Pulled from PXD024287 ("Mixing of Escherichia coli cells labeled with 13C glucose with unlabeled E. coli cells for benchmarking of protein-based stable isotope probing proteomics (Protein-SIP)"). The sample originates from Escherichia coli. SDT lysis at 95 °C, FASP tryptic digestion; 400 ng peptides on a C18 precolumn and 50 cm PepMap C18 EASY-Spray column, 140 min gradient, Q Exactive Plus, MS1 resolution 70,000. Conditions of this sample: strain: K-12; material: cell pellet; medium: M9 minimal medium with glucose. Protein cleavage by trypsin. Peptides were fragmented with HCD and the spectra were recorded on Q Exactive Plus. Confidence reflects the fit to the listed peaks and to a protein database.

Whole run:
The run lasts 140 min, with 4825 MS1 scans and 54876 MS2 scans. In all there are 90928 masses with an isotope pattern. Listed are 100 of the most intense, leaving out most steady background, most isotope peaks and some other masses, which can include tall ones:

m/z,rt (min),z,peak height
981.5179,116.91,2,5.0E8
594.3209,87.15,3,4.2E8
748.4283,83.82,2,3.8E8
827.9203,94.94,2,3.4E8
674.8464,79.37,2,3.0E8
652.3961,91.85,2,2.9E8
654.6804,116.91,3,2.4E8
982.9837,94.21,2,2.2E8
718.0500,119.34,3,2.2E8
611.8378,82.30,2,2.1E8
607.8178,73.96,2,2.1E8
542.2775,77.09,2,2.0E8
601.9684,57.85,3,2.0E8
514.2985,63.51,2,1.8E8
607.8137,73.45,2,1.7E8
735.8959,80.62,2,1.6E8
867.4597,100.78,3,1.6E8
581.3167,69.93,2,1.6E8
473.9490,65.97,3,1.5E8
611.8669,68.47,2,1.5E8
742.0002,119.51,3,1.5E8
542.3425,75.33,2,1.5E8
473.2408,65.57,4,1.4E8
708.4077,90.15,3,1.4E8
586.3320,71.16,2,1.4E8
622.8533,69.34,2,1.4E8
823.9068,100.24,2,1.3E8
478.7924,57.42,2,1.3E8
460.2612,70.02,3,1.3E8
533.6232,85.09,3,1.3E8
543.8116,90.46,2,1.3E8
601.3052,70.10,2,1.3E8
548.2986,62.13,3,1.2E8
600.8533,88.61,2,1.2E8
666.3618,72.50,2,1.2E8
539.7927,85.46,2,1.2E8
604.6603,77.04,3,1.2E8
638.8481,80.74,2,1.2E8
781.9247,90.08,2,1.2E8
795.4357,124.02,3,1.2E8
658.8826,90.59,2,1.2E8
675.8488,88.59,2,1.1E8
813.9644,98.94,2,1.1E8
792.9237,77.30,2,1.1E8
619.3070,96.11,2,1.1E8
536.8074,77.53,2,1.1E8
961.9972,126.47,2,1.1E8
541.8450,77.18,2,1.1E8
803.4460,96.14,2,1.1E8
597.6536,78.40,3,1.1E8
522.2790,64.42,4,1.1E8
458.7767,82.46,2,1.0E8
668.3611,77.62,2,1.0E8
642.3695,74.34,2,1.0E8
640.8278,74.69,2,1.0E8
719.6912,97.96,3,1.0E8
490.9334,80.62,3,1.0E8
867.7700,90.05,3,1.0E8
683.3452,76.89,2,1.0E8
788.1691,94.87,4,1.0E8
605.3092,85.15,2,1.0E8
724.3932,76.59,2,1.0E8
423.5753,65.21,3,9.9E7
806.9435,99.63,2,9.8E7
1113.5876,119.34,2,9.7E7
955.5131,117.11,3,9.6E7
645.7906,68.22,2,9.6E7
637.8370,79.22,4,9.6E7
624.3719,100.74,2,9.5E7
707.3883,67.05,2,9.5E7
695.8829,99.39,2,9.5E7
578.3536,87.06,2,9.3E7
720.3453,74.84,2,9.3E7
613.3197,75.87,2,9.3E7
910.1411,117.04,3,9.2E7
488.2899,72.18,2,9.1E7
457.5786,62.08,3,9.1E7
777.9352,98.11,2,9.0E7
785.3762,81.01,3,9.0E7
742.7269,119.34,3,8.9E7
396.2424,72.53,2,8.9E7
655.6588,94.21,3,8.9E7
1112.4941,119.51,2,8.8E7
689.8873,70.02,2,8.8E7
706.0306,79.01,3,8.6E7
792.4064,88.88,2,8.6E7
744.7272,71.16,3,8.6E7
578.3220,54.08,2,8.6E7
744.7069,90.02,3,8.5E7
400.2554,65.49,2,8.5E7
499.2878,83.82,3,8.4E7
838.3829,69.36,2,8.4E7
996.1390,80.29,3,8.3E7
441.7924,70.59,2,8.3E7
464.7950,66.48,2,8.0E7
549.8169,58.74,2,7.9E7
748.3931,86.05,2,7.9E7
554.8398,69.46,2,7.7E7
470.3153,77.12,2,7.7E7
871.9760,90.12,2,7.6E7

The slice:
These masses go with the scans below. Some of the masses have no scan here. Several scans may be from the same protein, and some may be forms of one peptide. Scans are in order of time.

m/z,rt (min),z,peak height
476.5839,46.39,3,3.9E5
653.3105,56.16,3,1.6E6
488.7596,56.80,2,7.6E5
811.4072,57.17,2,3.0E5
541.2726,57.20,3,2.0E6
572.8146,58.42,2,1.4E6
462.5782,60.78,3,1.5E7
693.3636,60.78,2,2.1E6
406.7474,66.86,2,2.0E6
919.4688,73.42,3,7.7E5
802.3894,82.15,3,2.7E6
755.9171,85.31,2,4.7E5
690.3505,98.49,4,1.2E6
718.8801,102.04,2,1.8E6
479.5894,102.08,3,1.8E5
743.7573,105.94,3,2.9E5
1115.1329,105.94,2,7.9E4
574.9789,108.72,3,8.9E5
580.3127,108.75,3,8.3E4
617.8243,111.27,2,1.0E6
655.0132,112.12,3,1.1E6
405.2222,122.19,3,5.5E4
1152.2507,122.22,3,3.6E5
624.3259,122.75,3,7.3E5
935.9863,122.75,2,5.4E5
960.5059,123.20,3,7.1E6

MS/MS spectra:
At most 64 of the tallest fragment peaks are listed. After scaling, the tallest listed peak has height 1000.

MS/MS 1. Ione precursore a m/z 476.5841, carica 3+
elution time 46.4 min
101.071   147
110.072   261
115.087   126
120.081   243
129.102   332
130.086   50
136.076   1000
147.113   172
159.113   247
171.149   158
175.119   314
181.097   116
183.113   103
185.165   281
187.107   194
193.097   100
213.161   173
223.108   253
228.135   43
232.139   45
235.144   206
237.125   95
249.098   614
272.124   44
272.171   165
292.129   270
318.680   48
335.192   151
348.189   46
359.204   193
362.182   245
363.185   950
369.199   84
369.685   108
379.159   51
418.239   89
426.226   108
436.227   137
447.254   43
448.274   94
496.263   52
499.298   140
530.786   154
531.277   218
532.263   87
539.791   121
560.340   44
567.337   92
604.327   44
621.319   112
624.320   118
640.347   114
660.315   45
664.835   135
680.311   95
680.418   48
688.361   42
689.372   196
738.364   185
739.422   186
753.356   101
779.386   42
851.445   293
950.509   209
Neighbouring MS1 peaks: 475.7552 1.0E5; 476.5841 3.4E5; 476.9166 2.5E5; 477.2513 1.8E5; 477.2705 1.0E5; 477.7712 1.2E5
ID: VSYQVLNQHSPR (prob. 0.99)
Protein: Guanosine-inosine kinase (gsk, P0AEW8)
Explained peaks: 136.076 is imm(Y); 175.119 is y1; 851.445 is y7; 110.072 is imm(H); 159.113 is a2; 531.277 is y9-NH3++; 950.509 is y8; 187.107 is b2; 359.204 is y3; 738.364 is y6; 272.171 is y2; 530.786 is y9-H2O++; 101.071 is imm(Q); 664.835 is y11++; 539.791 is y9++; 624.320 is y5; 621.319 is y10++; 426.226 is y7++; 369.685 is y6++; 496.263 is y4; 379.159 is int. SYQ

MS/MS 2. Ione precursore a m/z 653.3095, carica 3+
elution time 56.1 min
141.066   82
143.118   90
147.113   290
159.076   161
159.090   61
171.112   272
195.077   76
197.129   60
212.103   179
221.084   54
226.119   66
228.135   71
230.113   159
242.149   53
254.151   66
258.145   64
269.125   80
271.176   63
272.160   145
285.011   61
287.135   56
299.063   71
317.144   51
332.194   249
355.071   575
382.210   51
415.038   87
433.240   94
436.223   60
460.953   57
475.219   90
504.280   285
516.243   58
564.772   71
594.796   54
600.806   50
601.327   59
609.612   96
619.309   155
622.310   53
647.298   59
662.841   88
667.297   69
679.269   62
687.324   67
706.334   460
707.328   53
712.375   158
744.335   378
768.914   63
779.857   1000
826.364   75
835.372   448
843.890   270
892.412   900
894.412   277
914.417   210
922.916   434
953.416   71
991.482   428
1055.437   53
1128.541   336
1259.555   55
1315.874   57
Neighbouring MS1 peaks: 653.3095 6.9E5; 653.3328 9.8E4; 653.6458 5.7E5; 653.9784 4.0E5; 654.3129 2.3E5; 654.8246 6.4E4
ID: LGTQANNMHVWSDATGQK (prob. 0.99)
Protein: Inner membrane lipoprotein DcrB (dcrB, P0AEE1)
Explained peaks: 779.857 is y14++; 892.412 is y8; 706.334 is y7; 835.372 is y15-NH3++; 922.916 is y17++; 991.482 is y9; 744.335 is y13++; 1128.541 is y10; 147.113 is y1; 504.280 is y5; 894.412 is y16++; 171.112 is b2; 843.890 is y15++; 332.194 is y3; 914.417 is y17-NH3++; 212.103 is int. TQ-H2O; 159.076 is int. GT; 230.113 is int. TQ; 619.309 is y6; 272.160 is b3; 433.240 is y4; 475.219 is b9-H2O++; 143.118 is a2; 141.066 is int. GT-H2O; 269.125 is int. GTQ-H2O; 564.772 is y10++; 687.324 is y12++; 254.151 is b3-H2O; 258.145 is y2-NH3; 159.090 is imm(W); 647.298 is precursor-H2O+++; 287.135 is int. GTQ; 382.210 is b4-H2O

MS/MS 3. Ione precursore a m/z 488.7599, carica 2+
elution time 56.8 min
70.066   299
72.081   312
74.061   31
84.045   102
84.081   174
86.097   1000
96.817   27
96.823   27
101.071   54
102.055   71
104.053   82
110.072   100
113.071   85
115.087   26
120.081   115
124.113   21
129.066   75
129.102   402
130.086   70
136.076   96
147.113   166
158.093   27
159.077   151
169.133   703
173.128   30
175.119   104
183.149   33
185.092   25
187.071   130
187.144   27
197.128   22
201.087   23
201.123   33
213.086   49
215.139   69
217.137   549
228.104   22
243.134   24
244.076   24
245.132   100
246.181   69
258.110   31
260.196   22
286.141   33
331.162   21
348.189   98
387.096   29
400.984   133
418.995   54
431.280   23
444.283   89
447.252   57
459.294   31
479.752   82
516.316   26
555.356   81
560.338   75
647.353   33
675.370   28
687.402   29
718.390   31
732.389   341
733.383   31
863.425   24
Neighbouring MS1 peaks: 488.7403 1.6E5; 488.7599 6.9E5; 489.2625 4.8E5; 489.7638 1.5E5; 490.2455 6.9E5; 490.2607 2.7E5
ID: LMGDLVNSK (prob. 0.99)
Protein: Divalent metal cation transporter MntH (mntH, P0A771)
Explained peaks: 86.097 is imm(L/I); 217.137 is a2; 129.102 is y1-H2O; 732.389 is y7; 72.081 is imm(V); 84.081 is imm(K-NH3); 147.113 is y1; 245.132 is b2; 348.189 is y3; 479.752 is precursor-H2O++; 104.053 is imm(M); 560.338 is y5; 130.086 is y1-NH3; 447.252 is y4; 286.141 is int. GDL; 675.370 is y6; 863.425 is y8; 331.162 is y3-NH3

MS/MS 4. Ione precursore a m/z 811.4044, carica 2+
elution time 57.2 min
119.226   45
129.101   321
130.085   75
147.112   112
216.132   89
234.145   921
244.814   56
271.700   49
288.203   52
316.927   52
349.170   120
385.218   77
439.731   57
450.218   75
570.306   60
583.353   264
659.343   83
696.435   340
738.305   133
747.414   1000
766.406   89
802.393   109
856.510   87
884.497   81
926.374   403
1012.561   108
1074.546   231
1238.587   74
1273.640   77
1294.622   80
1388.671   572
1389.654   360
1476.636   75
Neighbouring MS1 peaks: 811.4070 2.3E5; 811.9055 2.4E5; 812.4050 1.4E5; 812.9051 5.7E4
ID: LRDVVIGMGAC(+57.02)TDSK (prob. 0.99)
Protein: Purine nucleoside phosphorylase DeoD-type (deoD, P0ABP9)
Explained peaks: 234.145 is y2; 1388.671 is b13; 926.374 is y9; 696.435 is b6; 129.101 is y1-H2O; 583.353 is b5; 738.305 is y7; 349.170 is y3; 147.112 is y1; 802.393 is precursor-H2O++; 1012.561 is b10; 216.132 is y2-H2O; 856.510 is a8; 884.497 is b8; 385.218 is b3; 1273.640 is b12; 450.218 is y4; 130.085 is y1-NH3

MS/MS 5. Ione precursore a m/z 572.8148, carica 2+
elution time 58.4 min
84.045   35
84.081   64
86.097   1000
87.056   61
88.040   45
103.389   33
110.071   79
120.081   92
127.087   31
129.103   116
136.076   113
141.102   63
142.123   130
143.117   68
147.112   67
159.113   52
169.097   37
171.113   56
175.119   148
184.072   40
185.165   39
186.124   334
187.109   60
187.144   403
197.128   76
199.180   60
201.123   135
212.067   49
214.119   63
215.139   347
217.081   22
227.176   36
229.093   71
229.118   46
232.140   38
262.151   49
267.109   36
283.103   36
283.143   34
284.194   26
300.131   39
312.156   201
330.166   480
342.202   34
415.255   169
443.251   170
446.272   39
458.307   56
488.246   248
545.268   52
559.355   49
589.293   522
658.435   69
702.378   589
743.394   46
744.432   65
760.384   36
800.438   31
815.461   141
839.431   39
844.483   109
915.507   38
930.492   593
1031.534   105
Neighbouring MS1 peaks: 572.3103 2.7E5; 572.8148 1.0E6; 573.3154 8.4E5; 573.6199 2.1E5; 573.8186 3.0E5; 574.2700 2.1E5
ID: ITDIITPSER (prob. 0.99)
Protein: Flagellar motor switch protein FliN (fliN, P15070)
Explained peaks: 86.097 is imm(L/I); 930.492 is y8; 702.378 is y6; 589.293 is y5; 330.166 is b3; 187.144 is a2; 215.139 is b2; 488.246 is y4; 312.156 is b3-H2O; 443.251 is b4; 415.255 is a4; 175.119 is y1; 815.461 is y7; 201.123 is int. DI-CO; 1031.534 is y9; 197.128 is b2-H2O; 199.180 is int. II-CO; 229.118 is int. DI; 88.040 is imm(D); 227.176 is int. II; 84.045 is imm(E-H2O); 342.202 is int. DII; 217.081 is int. TD

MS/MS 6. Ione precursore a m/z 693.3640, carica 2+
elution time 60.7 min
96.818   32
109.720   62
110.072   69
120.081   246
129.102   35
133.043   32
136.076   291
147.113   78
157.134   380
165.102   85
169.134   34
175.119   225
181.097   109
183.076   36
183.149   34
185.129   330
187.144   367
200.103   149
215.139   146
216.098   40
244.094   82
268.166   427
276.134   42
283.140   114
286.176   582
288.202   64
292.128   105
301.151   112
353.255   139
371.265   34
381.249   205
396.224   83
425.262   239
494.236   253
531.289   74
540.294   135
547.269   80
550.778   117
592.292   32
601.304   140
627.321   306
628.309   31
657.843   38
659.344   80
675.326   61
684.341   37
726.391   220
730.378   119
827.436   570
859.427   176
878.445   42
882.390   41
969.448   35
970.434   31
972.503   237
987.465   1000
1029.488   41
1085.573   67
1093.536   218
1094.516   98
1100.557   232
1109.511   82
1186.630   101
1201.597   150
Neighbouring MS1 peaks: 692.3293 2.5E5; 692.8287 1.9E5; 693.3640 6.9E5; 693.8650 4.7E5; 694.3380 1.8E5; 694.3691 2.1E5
ID: ALTIC(+57.02)TVSDHIR (prob. 0.99)
Protein: Purine nucleoside phosphorylase DeoD-type (deoD, P0ABP9)
Explained peaks: 987.465 is y8; 286.176 is b3; 827.436 is y7; 268.166 is b3-H2O; 157.134 is a2; 187.144 is int. LT-CO; 185.129 is b2; 627.321 is y5; 494.236 is y8++; 425.262 is y3; 1100.557 is y9; 175.119 is y1; 726.391 is y6; 381.249 is b4-H2O; 1201.597 is y10; 215.139 is int. LT; 601.304 is y10++; 540.294 is y4; 550.778 is y9++; 110.072 is imm(H); 288.202 is y2; 657.843 is y11++; 969.448 is y8-H2O; 133.043 is imm(C(cam)); 592.292 is y10-H2O++; 970.434 is y8-NH3
Likely co-fragmented peptide: AQTILEAQGEVAR, charge 2, m/z 693.37; its peaks: 200.103 is b2; 301.151 is b3; 531.289 is y5; 659.344 is y6; 859.427 is y8

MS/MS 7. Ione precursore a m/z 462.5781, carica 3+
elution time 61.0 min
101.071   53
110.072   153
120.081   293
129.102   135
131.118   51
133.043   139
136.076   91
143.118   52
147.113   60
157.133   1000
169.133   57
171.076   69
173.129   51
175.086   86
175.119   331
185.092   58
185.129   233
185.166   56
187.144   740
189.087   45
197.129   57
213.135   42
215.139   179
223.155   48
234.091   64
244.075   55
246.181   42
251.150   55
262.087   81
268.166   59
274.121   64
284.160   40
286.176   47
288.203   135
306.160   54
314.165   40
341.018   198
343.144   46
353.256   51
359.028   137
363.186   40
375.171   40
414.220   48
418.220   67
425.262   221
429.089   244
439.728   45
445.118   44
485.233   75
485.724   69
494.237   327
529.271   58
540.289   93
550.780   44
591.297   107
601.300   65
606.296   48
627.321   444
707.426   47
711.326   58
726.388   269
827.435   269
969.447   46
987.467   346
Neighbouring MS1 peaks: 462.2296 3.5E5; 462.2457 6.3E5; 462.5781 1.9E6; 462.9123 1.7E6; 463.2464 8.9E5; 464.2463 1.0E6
Same neutral mass as scan 6, in a different charge state and at about the same time. The peaks in common include that scan's y4, y5, y6, y7, y8, y8++, y9++ and y10++.
ID: ALTIC(+57.02)TVSDHIR (prob. 0.99)
Protein: Purine nucleoside phosphorylase DeoD-type (deoD, P0ABP9)
Explained peaks: 157.133 is a2; 187.144 is int. LT-CO; 627.321 is y5; 987.467 is y8; 175.119 is y1; 494.237 is y8++; 827.435 is y7; 726.388 is y6; 185.129 is b2; 425.262 is y3; 215.139 is int. LT; 110.072 is imm(H); 133.043 is imm(C(cam)); 288.203 is y2; 540.289 is y4; 262.087 is int. C(+57.02)T; 485.233 is y8-H2O++; 485.724 is y8-NH3++; 601.300 is y10++; 234.091 is int. C(+57.02)T-CO; 274.121 is int. IC(+57.02); 268.166 is b3-H2O; 197.129 is int. LT-H2O; 251.150 is int. HI; 244.075 is int. C(+57.02)T-H2O; 223.155 is int. HI-CO; 414.220 is y7++; 286.176 is b3; 550.780 is y9++; 213.135 is y3++; 314.165 is y5++; 375.171 is int. TIC(+57.02)

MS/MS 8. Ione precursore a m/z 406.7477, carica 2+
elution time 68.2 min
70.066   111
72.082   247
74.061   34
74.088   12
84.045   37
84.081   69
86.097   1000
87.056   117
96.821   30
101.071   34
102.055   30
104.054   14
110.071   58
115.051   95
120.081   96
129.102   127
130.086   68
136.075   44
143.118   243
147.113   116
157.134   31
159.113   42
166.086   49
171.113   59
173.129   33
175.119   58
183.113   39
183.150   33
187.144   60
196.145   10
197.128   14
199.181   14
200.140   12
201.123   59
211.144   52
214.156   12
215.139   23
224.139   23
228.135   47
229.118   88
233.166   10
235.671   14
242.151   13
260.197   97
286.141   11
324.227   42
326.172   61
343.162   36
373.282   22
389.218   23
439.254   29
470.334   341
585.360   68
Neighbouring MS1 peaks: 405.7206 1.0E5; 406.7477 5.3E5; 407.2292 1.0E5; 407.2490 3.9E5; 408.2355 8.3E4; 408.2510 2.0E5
ID: GGLDPLLK (prob. 0.99)
Protein: Glutaredoxin 3 (grxC, P0AC64)
Explained peaks: 86.097 is imm(L/I); 470.334 is y4; 143.118 is int. GL-CO; 129.102 is y1-H2O; 87.056 is a2; 147.113 is y1; 70.066 is imm(P); 260.197 is y2; 115.051 is b2; 229.118 is int. LD; 84.081 is imm(K-NH3); 130.086 is y1-NH3; 585.360 is y5; 326.172 is int. LDP; 171.113 is int. GL; 201.123 is int. LD-CO; 211.144 is int. PL; 228.135 is b3; 324.227 is int. PLL; 343.162 is b4; 183.150 is int. PL-CO; 439.254 is int. LDPL; 373.282 is y3; 235.671 is y4++; 200.140 is a3; 286.141 is int. GLD

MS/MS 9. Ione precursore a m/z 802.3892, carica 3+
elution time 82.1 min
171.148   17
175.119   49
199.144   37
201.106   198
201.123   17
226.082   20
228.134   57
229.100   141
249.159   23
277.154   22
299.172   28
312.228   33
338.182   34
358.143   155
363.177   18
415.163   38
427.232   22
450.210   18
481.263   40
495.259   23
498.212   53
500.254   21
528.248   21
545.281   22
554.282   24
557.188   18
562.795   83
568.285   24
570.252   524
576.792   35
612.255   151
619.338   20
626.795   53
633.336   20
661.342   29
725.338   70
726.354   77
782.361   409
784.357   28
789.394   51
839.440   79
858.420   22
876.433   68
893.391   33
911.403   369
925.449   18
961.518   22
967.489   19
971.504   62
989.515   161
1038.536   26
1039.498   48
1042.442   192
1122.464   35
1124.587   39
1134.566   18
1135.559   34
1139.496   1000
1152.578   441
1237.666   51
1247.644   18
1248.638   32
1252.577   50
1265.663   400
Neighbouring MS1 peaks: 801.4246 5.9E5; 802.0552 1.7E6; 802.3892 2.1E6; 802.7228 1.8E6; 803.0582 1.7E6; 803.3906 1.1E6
ID: none found

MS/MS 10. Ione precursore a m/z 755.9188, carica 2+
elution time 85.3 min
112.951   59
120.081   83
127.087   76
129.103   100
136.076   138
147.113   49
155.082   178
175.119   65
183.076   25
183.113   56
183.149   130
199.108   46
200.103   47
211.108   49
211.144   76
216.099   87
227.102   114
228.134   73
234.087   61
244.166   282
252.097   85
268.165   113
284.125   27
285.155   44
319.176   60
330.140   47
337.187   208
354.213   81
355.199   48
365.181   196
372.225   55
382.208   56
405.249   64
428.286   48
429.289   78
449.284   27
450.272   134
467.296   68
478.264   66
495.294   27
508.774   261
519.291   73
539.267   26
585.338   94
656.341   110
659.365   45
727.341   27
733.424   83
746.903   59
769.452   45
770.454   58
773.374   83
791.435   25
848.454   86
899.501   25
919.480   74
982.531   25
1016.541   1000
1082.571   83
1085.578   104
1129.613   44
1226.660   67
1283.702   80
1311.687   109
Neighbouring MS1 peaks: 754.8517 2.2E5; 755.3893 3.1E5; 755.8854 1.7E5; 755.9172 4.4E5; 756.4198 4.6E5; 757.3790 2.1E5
ID: LNGPLPADTLFQPK (prob. 0.99)
Protein: 4-hydroxythreonine-4-phosphate dehydrogenase (pdxA, P58713)
Explained peaks: 1016.541 is y9; 244.166 is y2; 508.774 is y9++; 365.181 is b4-NH3; 155.082 is int. GP; 183.149 is int. PL-CO; 268.165 is int. GPL; 129.103 is y1-H2O; 848.454 is y7; 120.081 is imm(F); 733.424 is y6; 354.213 is y3-H2O; 1283.702 is y12; 127.087 is int. GP-CO; 211.144 is int. PL; 919.480 is y8; 228.134 is b2; 519.291 is y4; 467.296 is a5; 478.264 is b5-NH3; 382.208 is b4; 372.225 is y3; 211.108 is b2-NH3; 147.113 is y1; 355.199 is y3-NH3; 285.155 is b3; 284.125 is int. PAD; 495.294 is b5

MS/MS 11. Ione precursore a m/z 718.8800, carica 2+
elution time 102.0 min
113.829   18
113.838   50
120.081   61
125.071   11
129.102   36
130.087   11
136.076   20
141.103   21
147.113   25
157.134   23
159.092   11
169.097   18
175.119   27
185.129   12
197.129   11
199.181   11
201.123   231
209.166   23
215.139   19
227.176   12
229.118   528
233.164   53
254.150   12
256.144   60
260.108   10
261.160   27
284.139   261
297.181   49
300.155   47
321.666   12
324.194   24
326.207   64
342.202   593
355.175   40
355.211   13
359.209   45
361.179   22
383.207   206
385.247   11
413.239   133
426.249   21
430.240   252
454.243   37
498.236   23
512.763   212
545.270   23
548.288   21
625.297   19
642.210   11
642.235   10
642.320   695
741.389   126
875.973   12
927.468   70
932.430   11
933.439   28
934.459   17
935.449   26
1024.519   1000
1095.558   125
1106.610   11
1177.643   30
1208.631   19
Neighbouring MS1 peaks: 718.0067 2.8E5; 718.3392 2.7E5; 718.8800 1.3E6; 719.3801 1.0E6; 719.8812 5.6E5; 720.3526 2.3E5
ID: DLLAPWVPDAPSR (prob. 0.99)
Protein: UDP-N-acetylmuramoyl-L-alanyl-D-glutamate--2,6-diaminopimelate ligase (murE, P22188)
Explained peaks: 1024.519 is y9; 642.320 is y6; 342.202 is b3; 229.118 is b2; 284.139 is int. PW; 430.240 is y4; 201.123 is a2; 512.763 is y9++; 383.207 is int. PWV; 413.239 is b4; 741.389 is y7; 1095.558 is y10; 927.468 is y8; 256.144 is int. PW-CO; 355.175 is int. APW; 454.243 is int. APWV; 175.119 is y1; 324.194 is b3-H2O; 498.236 is int. WVPD; 545.270 is y5; 157.134 is int. LA-CO; 141.103 is int. AP-CO; 548.288 is y10++; 625.297 is y6-NH3; 1208.631 is y11; 169.097 is int. AP; 321.666 is y6++; 227.176 is int. LL; 185.129 is int. LA; 159.092 is imm(W); 197.129 is int. VP; 385.247 is a4; 199.181 is int. LL-CO

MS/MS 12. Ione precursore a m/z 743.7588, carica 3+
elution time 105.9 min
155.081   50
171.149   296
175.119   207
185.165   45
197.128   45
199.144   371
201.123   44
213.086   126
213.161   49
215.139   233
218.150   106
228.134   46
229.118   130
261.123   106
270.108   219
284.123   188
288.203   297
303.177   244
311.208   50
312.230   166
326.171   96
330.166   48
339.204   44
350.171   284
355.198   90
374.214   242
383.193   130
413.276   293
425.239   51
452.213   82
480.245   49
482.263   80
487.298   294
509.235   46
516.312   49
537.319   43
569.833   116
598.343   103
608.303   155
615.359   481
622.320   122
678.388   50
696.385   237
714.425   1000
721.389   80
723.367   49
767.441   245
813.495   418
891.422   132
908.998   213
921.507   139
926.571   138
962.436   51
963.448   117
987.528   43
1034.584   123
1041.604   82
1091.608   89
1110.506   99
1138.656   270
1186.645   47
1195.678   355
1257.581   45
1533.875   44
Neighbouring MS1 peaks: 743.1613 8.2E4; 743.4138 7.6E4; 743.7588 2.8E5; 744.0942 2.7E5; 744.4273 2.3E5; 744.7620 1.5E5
ID: VVITPGEPAGIGPDLVVQLAQR (prob. 0.99)
Protein: 4-hydroxythreonine-4-phosphate dehydrogenase (pdxA, P58713)
Explained peaks: 714.425 is y6; 615.359 is y5; 813.495 is y7; 199.144 is b2; 1195.678 is y11; 171.149 is a2; 487.298 is y4; 413.276 is b4; 1138.656 is y10; 767.441 is y15++; 303.177 is y2; 374.214 is y3; 696.385 is b7; 215.139 is int. IT; 270.108 is int. GPD; 908.998 is y18++; 175.119 is y1; 284.123 is int. PGE; 312.230 is b3; 921.507 is b10; 926.571 is y8; 229.118 is int. DL; 383.193 is int. IGPD; 213.086 is int. PD; 1034.584 is b11; 569.833 is y10++; 598.343 is y11++; 326.171 is int. PDL; 1091.608 is b12; 452.213 is int. PGEPA; 1041.604 is y9; 425.239 is int. PDLV; 678.388 is b7-H2O; 155.081 is int. PG; 213.161 is int. VI; 228.134 is int. VQ; 509.235 is int. PGEPAG; 185.165 is int. VI-CO; 197.128 is int. IT-H2O; 339.204 is int. PAGI; 1533.875 is y15; 201.123 is int. DL-CO

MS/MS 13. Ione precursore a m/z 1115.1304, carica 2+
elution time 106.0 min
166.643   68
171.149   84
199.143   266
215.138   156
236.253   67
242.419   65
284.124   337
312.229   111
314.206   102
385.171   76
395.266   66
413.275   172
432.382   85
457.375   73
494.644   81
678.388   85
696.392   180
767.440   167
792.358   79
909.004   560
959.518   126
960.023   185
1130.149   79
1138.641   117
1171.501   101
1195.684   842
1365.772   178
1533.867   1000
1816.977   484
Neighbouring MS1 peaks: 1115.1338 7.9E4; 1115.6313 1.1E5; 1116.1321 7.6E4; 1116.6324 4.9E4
Same neutral mass as scan 12, at another charge and at about the same time. Shared peaks include scan 12's b3, b4, b7, y10, y11, y15, y15++ and y18++.
ID: VVITPGEPAGIGPDLVVQLAQR (prob. 0.90)
Protein: 4-hydroxythreonine-4-phosphate dehydrogenase (pdxA, P58713)
Explained peaks: 1533.867 is y15; 1195.684 is y11; 909.004 is y18++; 1816.977 is y18; 284.124 is int. PGE; 199.143 is b2; 960.023 is y19++ iso1; 696.392 is b7; 1365.772 is y13; 413.275 is b4; 767.440 is y15++; 215.138 is int. IT; 959.518 is y19++; 1138.641 is y10; 312.229 is b3; 314.206 is int. VIT; 678.388 is b7-H2O; 171.149 is a2; 385.171 is int. TPGE; 395.266 is b4-H2O

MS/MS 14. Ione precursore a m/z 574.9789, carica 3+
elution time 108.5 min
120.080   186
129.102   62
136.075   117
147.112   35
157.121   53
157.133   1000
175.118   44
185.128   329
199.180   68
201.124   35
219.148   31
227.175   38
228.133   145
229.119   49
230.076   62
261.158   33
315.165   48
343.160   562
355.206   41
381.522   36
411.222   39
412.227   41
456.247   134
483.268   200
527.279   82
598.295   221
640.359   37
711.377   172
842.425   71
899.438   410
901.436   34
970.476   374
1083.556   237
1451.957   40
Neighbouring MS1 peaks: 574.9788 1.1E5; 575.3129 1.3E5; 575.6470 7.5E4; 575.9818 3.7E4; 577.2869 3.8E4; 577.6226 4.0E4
ID: AIINDILAGMLDAGHAK (prob. 0.99)
Protein: UDP-N-acetylmuramoyl-L-alanyl-D-glutamate--2,6-diaminopimelate ligase (murE, P22188)
Explained peaks: 157.133 is a2; 343.160 is int. IND; 899.438 is y9; 970.476 is y10; 185.128 is b2; 1083.556 is y11; 598.295 is y6; 483.268 is y5; 711.377 is y7; 228.133 is int. IN; 456.247 is int. IIND; 527.279 is b5; 842.425 is y8; 199.180 is int. II-CO; 230.076 is int. ND; 129.102 is y1-H2O; 229.119 is int. DI; 355.206 is y3; 412.227 is y4; 227.175 is int. II; 640.359 is b6; 147.112 is y1; 201.124 is y2-NH3

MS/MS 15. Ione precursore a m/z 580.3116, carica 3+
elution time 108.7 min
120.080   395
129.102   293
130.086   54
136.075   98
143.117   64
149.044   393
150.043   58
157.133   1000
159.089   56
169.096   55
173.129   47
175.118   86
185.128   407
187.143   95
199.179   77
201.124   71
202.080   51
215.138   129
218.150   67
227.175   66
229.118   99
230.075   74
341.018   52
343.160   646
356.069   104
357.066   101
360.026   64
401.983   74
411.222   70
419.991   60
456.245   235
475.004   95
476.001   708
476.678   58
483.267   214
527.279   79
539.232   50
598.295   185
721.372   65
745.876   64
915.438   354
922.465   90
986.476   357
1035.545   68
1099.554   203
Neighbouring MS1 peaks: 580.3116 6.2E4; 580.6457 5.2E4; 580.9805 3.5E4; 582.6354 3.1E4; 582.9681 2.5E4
Against scan 14, this peptide measures about 16.00 Da heavier. Recurring here: scan 14's b2, b5, y5 and y6. Moved by the same mass: that scan's y9 to 915.438, y10 to 986.476, y11 to 1099.554.
ID: AIINDILAGM(+15.99)LDAGHAK (prob. 0.99)
Protein: UDP-N-acetylmuramoyl-L-alanyl-D-glutamate--2,6-diaminopimelate ligase (murE, P22188)
Explained peaks: 157.133 is a2; 343.160 is int. IND; 185.128 is b2; 986.476 is y10; 915.438 is y9; 129.102 is y1-H2O; 456.245 is int. IIND; 483.267 is y5; 1099.554 is y11; 598.295 is y6; 527.279 is b5; 201.124 is y2-NH3; 218.150 is y2; 130.086 is y1-NH3

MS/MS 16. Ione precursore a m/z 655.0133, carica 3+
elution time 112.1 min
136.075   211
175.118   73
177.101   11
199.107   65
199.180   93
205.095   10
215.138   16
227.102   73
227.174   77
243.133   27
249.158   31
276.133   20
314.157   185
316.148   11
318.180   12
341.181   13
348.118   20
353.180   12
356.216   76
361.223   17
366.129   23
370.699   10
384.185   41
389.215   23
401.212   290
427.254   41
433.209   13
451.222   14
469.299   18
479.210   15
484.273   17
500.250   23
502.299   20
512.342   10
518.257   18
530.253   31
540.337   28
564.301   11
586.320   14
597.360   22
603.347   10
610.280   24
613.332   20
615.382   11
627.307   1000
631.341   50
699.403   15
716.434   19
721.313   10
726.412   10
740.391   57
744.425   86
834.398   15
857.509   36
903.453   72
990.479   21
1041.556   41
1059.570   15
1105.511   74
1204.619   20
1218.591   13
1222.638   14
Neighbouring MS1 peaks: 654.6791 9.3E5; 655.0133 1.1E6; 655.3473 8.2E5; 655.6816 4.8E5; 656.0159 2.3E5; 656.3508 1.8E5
ID: unassigned

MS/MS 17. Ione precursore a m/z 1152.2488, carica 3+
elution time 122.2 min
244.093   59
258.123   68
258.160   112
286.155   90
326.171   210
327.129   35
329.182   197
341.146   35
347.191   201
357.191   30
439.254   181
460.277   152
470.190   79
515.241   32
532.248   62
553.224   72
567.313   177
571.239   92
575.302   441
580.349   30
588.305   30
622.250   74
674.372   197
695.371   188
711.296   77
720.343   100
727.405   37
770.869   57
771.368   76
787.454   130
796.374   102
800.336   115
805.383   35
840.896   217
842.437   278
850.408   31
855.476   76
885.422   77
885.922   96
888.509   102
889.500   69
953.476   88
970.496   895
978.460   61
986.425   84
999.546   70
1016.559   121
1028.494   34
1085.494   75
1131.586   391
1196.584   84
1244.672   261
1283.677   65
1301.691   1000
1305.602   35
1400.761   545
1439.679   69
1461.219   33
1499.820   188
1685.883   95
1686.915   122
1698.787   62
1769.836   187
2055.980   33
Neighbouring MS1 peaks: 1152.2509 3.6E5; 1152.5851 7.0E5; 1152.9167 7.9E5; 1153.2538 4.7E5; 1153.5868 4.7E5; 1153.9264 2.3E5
ID: DPLLQQFQPENETSAAWVVGIDQTLVDIEAK (prob. 0.98)
Protein: Guanosine-inosine kinase (gsk, P0AEW8)
Explained peaks: 1301.691 is y12; 970.496 is b8; 1400.761 is y13; 575.302 is y5; 1131.586 is y10; 842.437 is b7; 1244.672 is y11; 326.171 is b3; 347.191 is y3; 674.372 is y6; 329.182 is y3-H2O; 695.371 is b6; 1499.820 is y14; 1769.836 is b16; 439.254 is b4; 567.313 is b5; 460.277 is y4; 787.454 is y7; 1016.559 is y9; 258.160 is int. WV-CO; 888.509 is y8; 286.155 is int. WV; 953.476 is b8-NH3; 1196.584 is b10; 470.190 is int. PENE; 1439.679 is b12; 258.123 is int. AW; 1283.677 is y12-H2O; 532.248 is int. QQFQ; 1698.787 is b15; 244.093 is int. EN; 341.146 is int. PEN; 357.191 is int. AWV

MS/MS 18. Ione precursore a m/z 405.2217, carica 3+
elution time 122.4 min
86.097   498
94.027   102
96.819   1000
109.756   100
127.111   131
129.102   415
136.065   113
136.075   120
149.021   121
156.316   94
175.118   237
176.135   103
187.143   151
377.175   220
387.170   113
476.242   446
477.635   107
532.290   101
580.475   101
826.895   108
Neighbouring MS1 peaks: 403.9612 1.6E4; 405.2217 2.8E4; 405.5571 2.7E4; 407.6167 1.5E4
ID: none found

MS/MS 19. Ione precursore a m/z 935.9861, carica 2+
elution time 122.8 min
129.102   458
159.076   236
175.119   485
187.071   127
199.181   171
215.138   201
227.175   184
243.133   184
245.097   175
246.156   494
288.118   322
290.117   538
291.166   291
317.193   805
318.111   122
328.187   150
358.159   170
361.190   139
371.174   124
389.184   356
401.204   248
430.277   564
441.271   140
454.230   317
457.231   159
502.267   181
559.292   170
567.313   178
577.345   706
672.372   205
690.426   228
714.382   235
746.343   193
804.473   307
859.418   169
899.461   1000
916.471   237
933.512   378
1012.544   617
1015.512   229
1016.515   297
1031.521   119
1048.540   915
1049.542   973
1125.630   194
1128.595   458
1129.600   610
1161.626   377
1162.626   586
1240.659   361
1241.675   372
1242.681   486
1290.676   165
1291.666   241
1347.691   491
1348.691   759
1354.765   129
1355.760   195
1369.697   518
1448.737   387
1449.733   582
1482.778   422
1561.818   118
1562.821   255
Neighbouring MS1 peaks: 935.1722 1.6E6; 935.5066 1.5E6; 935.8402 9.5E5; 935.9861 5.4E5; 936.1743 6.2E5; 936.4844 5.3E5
ID: SAMVLEDLIGQFLYGSK (prob. 0.99)
Protein: Intermembrane phospholipid transport system binding protein MlaD (mlaD, P64605)
Explained peaks: 899.461 is y8; 1012.544 is y9; 290.117 is b3; 1369.697 is y12; 129.102 is y1-H2O; 1482.778 is y13; 1240.659 is y11; 389.184 is b4; 454.230 is y4; 291.166 is y3; 159.076 is b2; 714.382 is y6; 1125.630 is y10; 746.343 is b7; 502.267 is b5; 567.313 is y5; 358.159 is int. LED; 859.418 is b8; 457.231 is int. VLED; 361.190 is a4; 371.174 is b4-H2O
Likely co-fragmented peptide: LKDMALEDVLIITGELDENLFLAAR, charge 3, m/z 934.84; its peaks: 175.119 is y1; 246.156 is y2; 317.193 is y3; 430.277 is y4; 559.292 is b5; 577.345 is y5; 672.372 is b6; 690.426 is y6; 804.473 is y7; 933.512 is y8; 1015.512 is b9; 1048.540 is y9; 1128.595 is b10; 1161.626 is y10; 1241.675 is b11; 1347.691 is y12; 1354.765 is b12; 1448.737 is y13; 1561.818 is y14

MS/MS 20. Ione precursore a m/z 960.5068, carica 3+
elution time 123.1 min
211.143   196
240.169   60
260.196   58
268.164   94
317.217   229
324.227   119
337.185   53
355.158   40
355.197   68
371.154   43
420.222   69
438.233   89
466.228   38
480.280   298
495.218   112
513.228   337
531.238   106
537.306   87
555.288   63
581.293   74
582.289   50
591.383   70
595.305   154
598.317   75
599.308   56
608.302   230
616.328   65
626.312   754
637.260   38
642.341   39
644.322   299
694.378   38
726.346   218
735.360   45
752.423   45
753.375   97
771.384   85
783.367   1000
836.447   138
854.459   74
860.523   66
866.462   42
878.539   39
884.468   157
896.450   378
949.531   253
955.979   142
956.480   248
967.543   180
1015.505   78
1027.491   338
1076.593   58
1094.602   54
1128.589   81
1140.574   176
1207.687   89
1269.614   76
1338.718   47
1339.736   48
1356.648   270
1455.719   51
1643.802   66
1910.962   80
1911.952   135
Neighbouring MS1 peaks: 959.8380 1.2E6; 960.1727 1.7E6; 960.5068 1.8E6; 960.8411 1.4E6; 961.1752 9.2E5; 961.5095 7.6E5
ID: none found

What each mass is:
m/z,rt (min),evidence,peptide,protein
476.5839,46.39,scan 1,VSYQVLNQHSPR,gsk
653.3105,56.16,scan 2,LGTQANNMHVWSDATGQK,dcrB
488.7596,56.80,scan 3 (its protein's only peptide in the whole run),LMGDLVNSK,mntH (rests on one peptide)
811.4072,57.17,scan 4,LRDVVIGMGAC(+57.02)TDSK,deoD
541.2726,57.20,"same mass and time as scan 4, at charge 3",LRDVVIGMGAC(+57.02)TDSK,deoD
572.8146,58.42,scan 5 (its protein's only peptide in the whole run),ITDIITPSER,fliN (rests on one peptide)
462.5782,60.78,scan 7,ALTIC(+57.02)TVSDHIR,deoD
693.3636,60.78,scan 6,ALTIC(+57.02)TVSDHIR,deoD
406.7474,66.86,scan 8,GGLDPLLK,grxC
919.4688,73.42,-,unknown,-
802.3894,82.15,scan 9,unknown,-
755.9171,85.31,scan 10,LNGPLPADTLFQPK,pdxA
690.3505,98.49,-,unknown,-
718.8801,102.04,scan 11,DLLAPWVPDAPSR,murE
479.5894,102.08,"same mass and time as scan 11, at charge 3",DLLAPWVPDAPSR,murE
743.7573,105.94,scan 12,VVITPGEPAGIGPDLVVQLAQR,pdxA
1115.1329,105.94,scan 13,VVITPGEPAGIGPDLVVQLAQR,pdxA
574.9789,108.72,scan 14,AIINDILAGMLDAGHAK,murE
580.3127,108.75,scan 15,AIINDILAGM(+15.99)LDAGHAK,murE
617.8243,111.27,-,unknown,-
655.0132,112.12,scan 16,unknown,-
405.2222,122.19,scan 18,unknown,-
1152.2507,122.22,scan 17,DPLLQQFQPENETSAAWVVGIDQTLVDIEAK,gsk
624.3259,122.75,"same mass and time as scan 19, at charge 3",SAMVLEDLIGQFLYGSK,mlaD
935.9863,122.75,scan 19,SAMVLEDLIGQFLYGSK,mlaD
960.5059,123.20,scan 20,unknown,-

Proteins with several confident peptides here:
- Scans 1 and 17: 2 peptides of Guanosine-inosine kinase (gsk, P0AEW8). These scans cover residues 19-49 and 404-415 of its 434 residues.
- Scans 4, 6 and 7: 2 peptides of Purine nucleoside phosphorylase DeoD-type (deoD, P0ABP9). These scans cover residues 101-115 and 197-208 of its 239 residues.
- Scans 10, 12 and 13: 2 peptides of 4-hydroxythreonine-4-phosphate dehydrogenase (pdxA, P58713). These scans cover residues 7-28 and 240-253 of its 329 residues.
- Scans 11, 14 and 15: 2 peptides of UDP-N-acetylmuramoyl-L-alanyl-D-glutamate--2,6-diaminopimelate ligase (murE, P22188). These scans cover residues 8-20 and 423-439 of its 495 residues.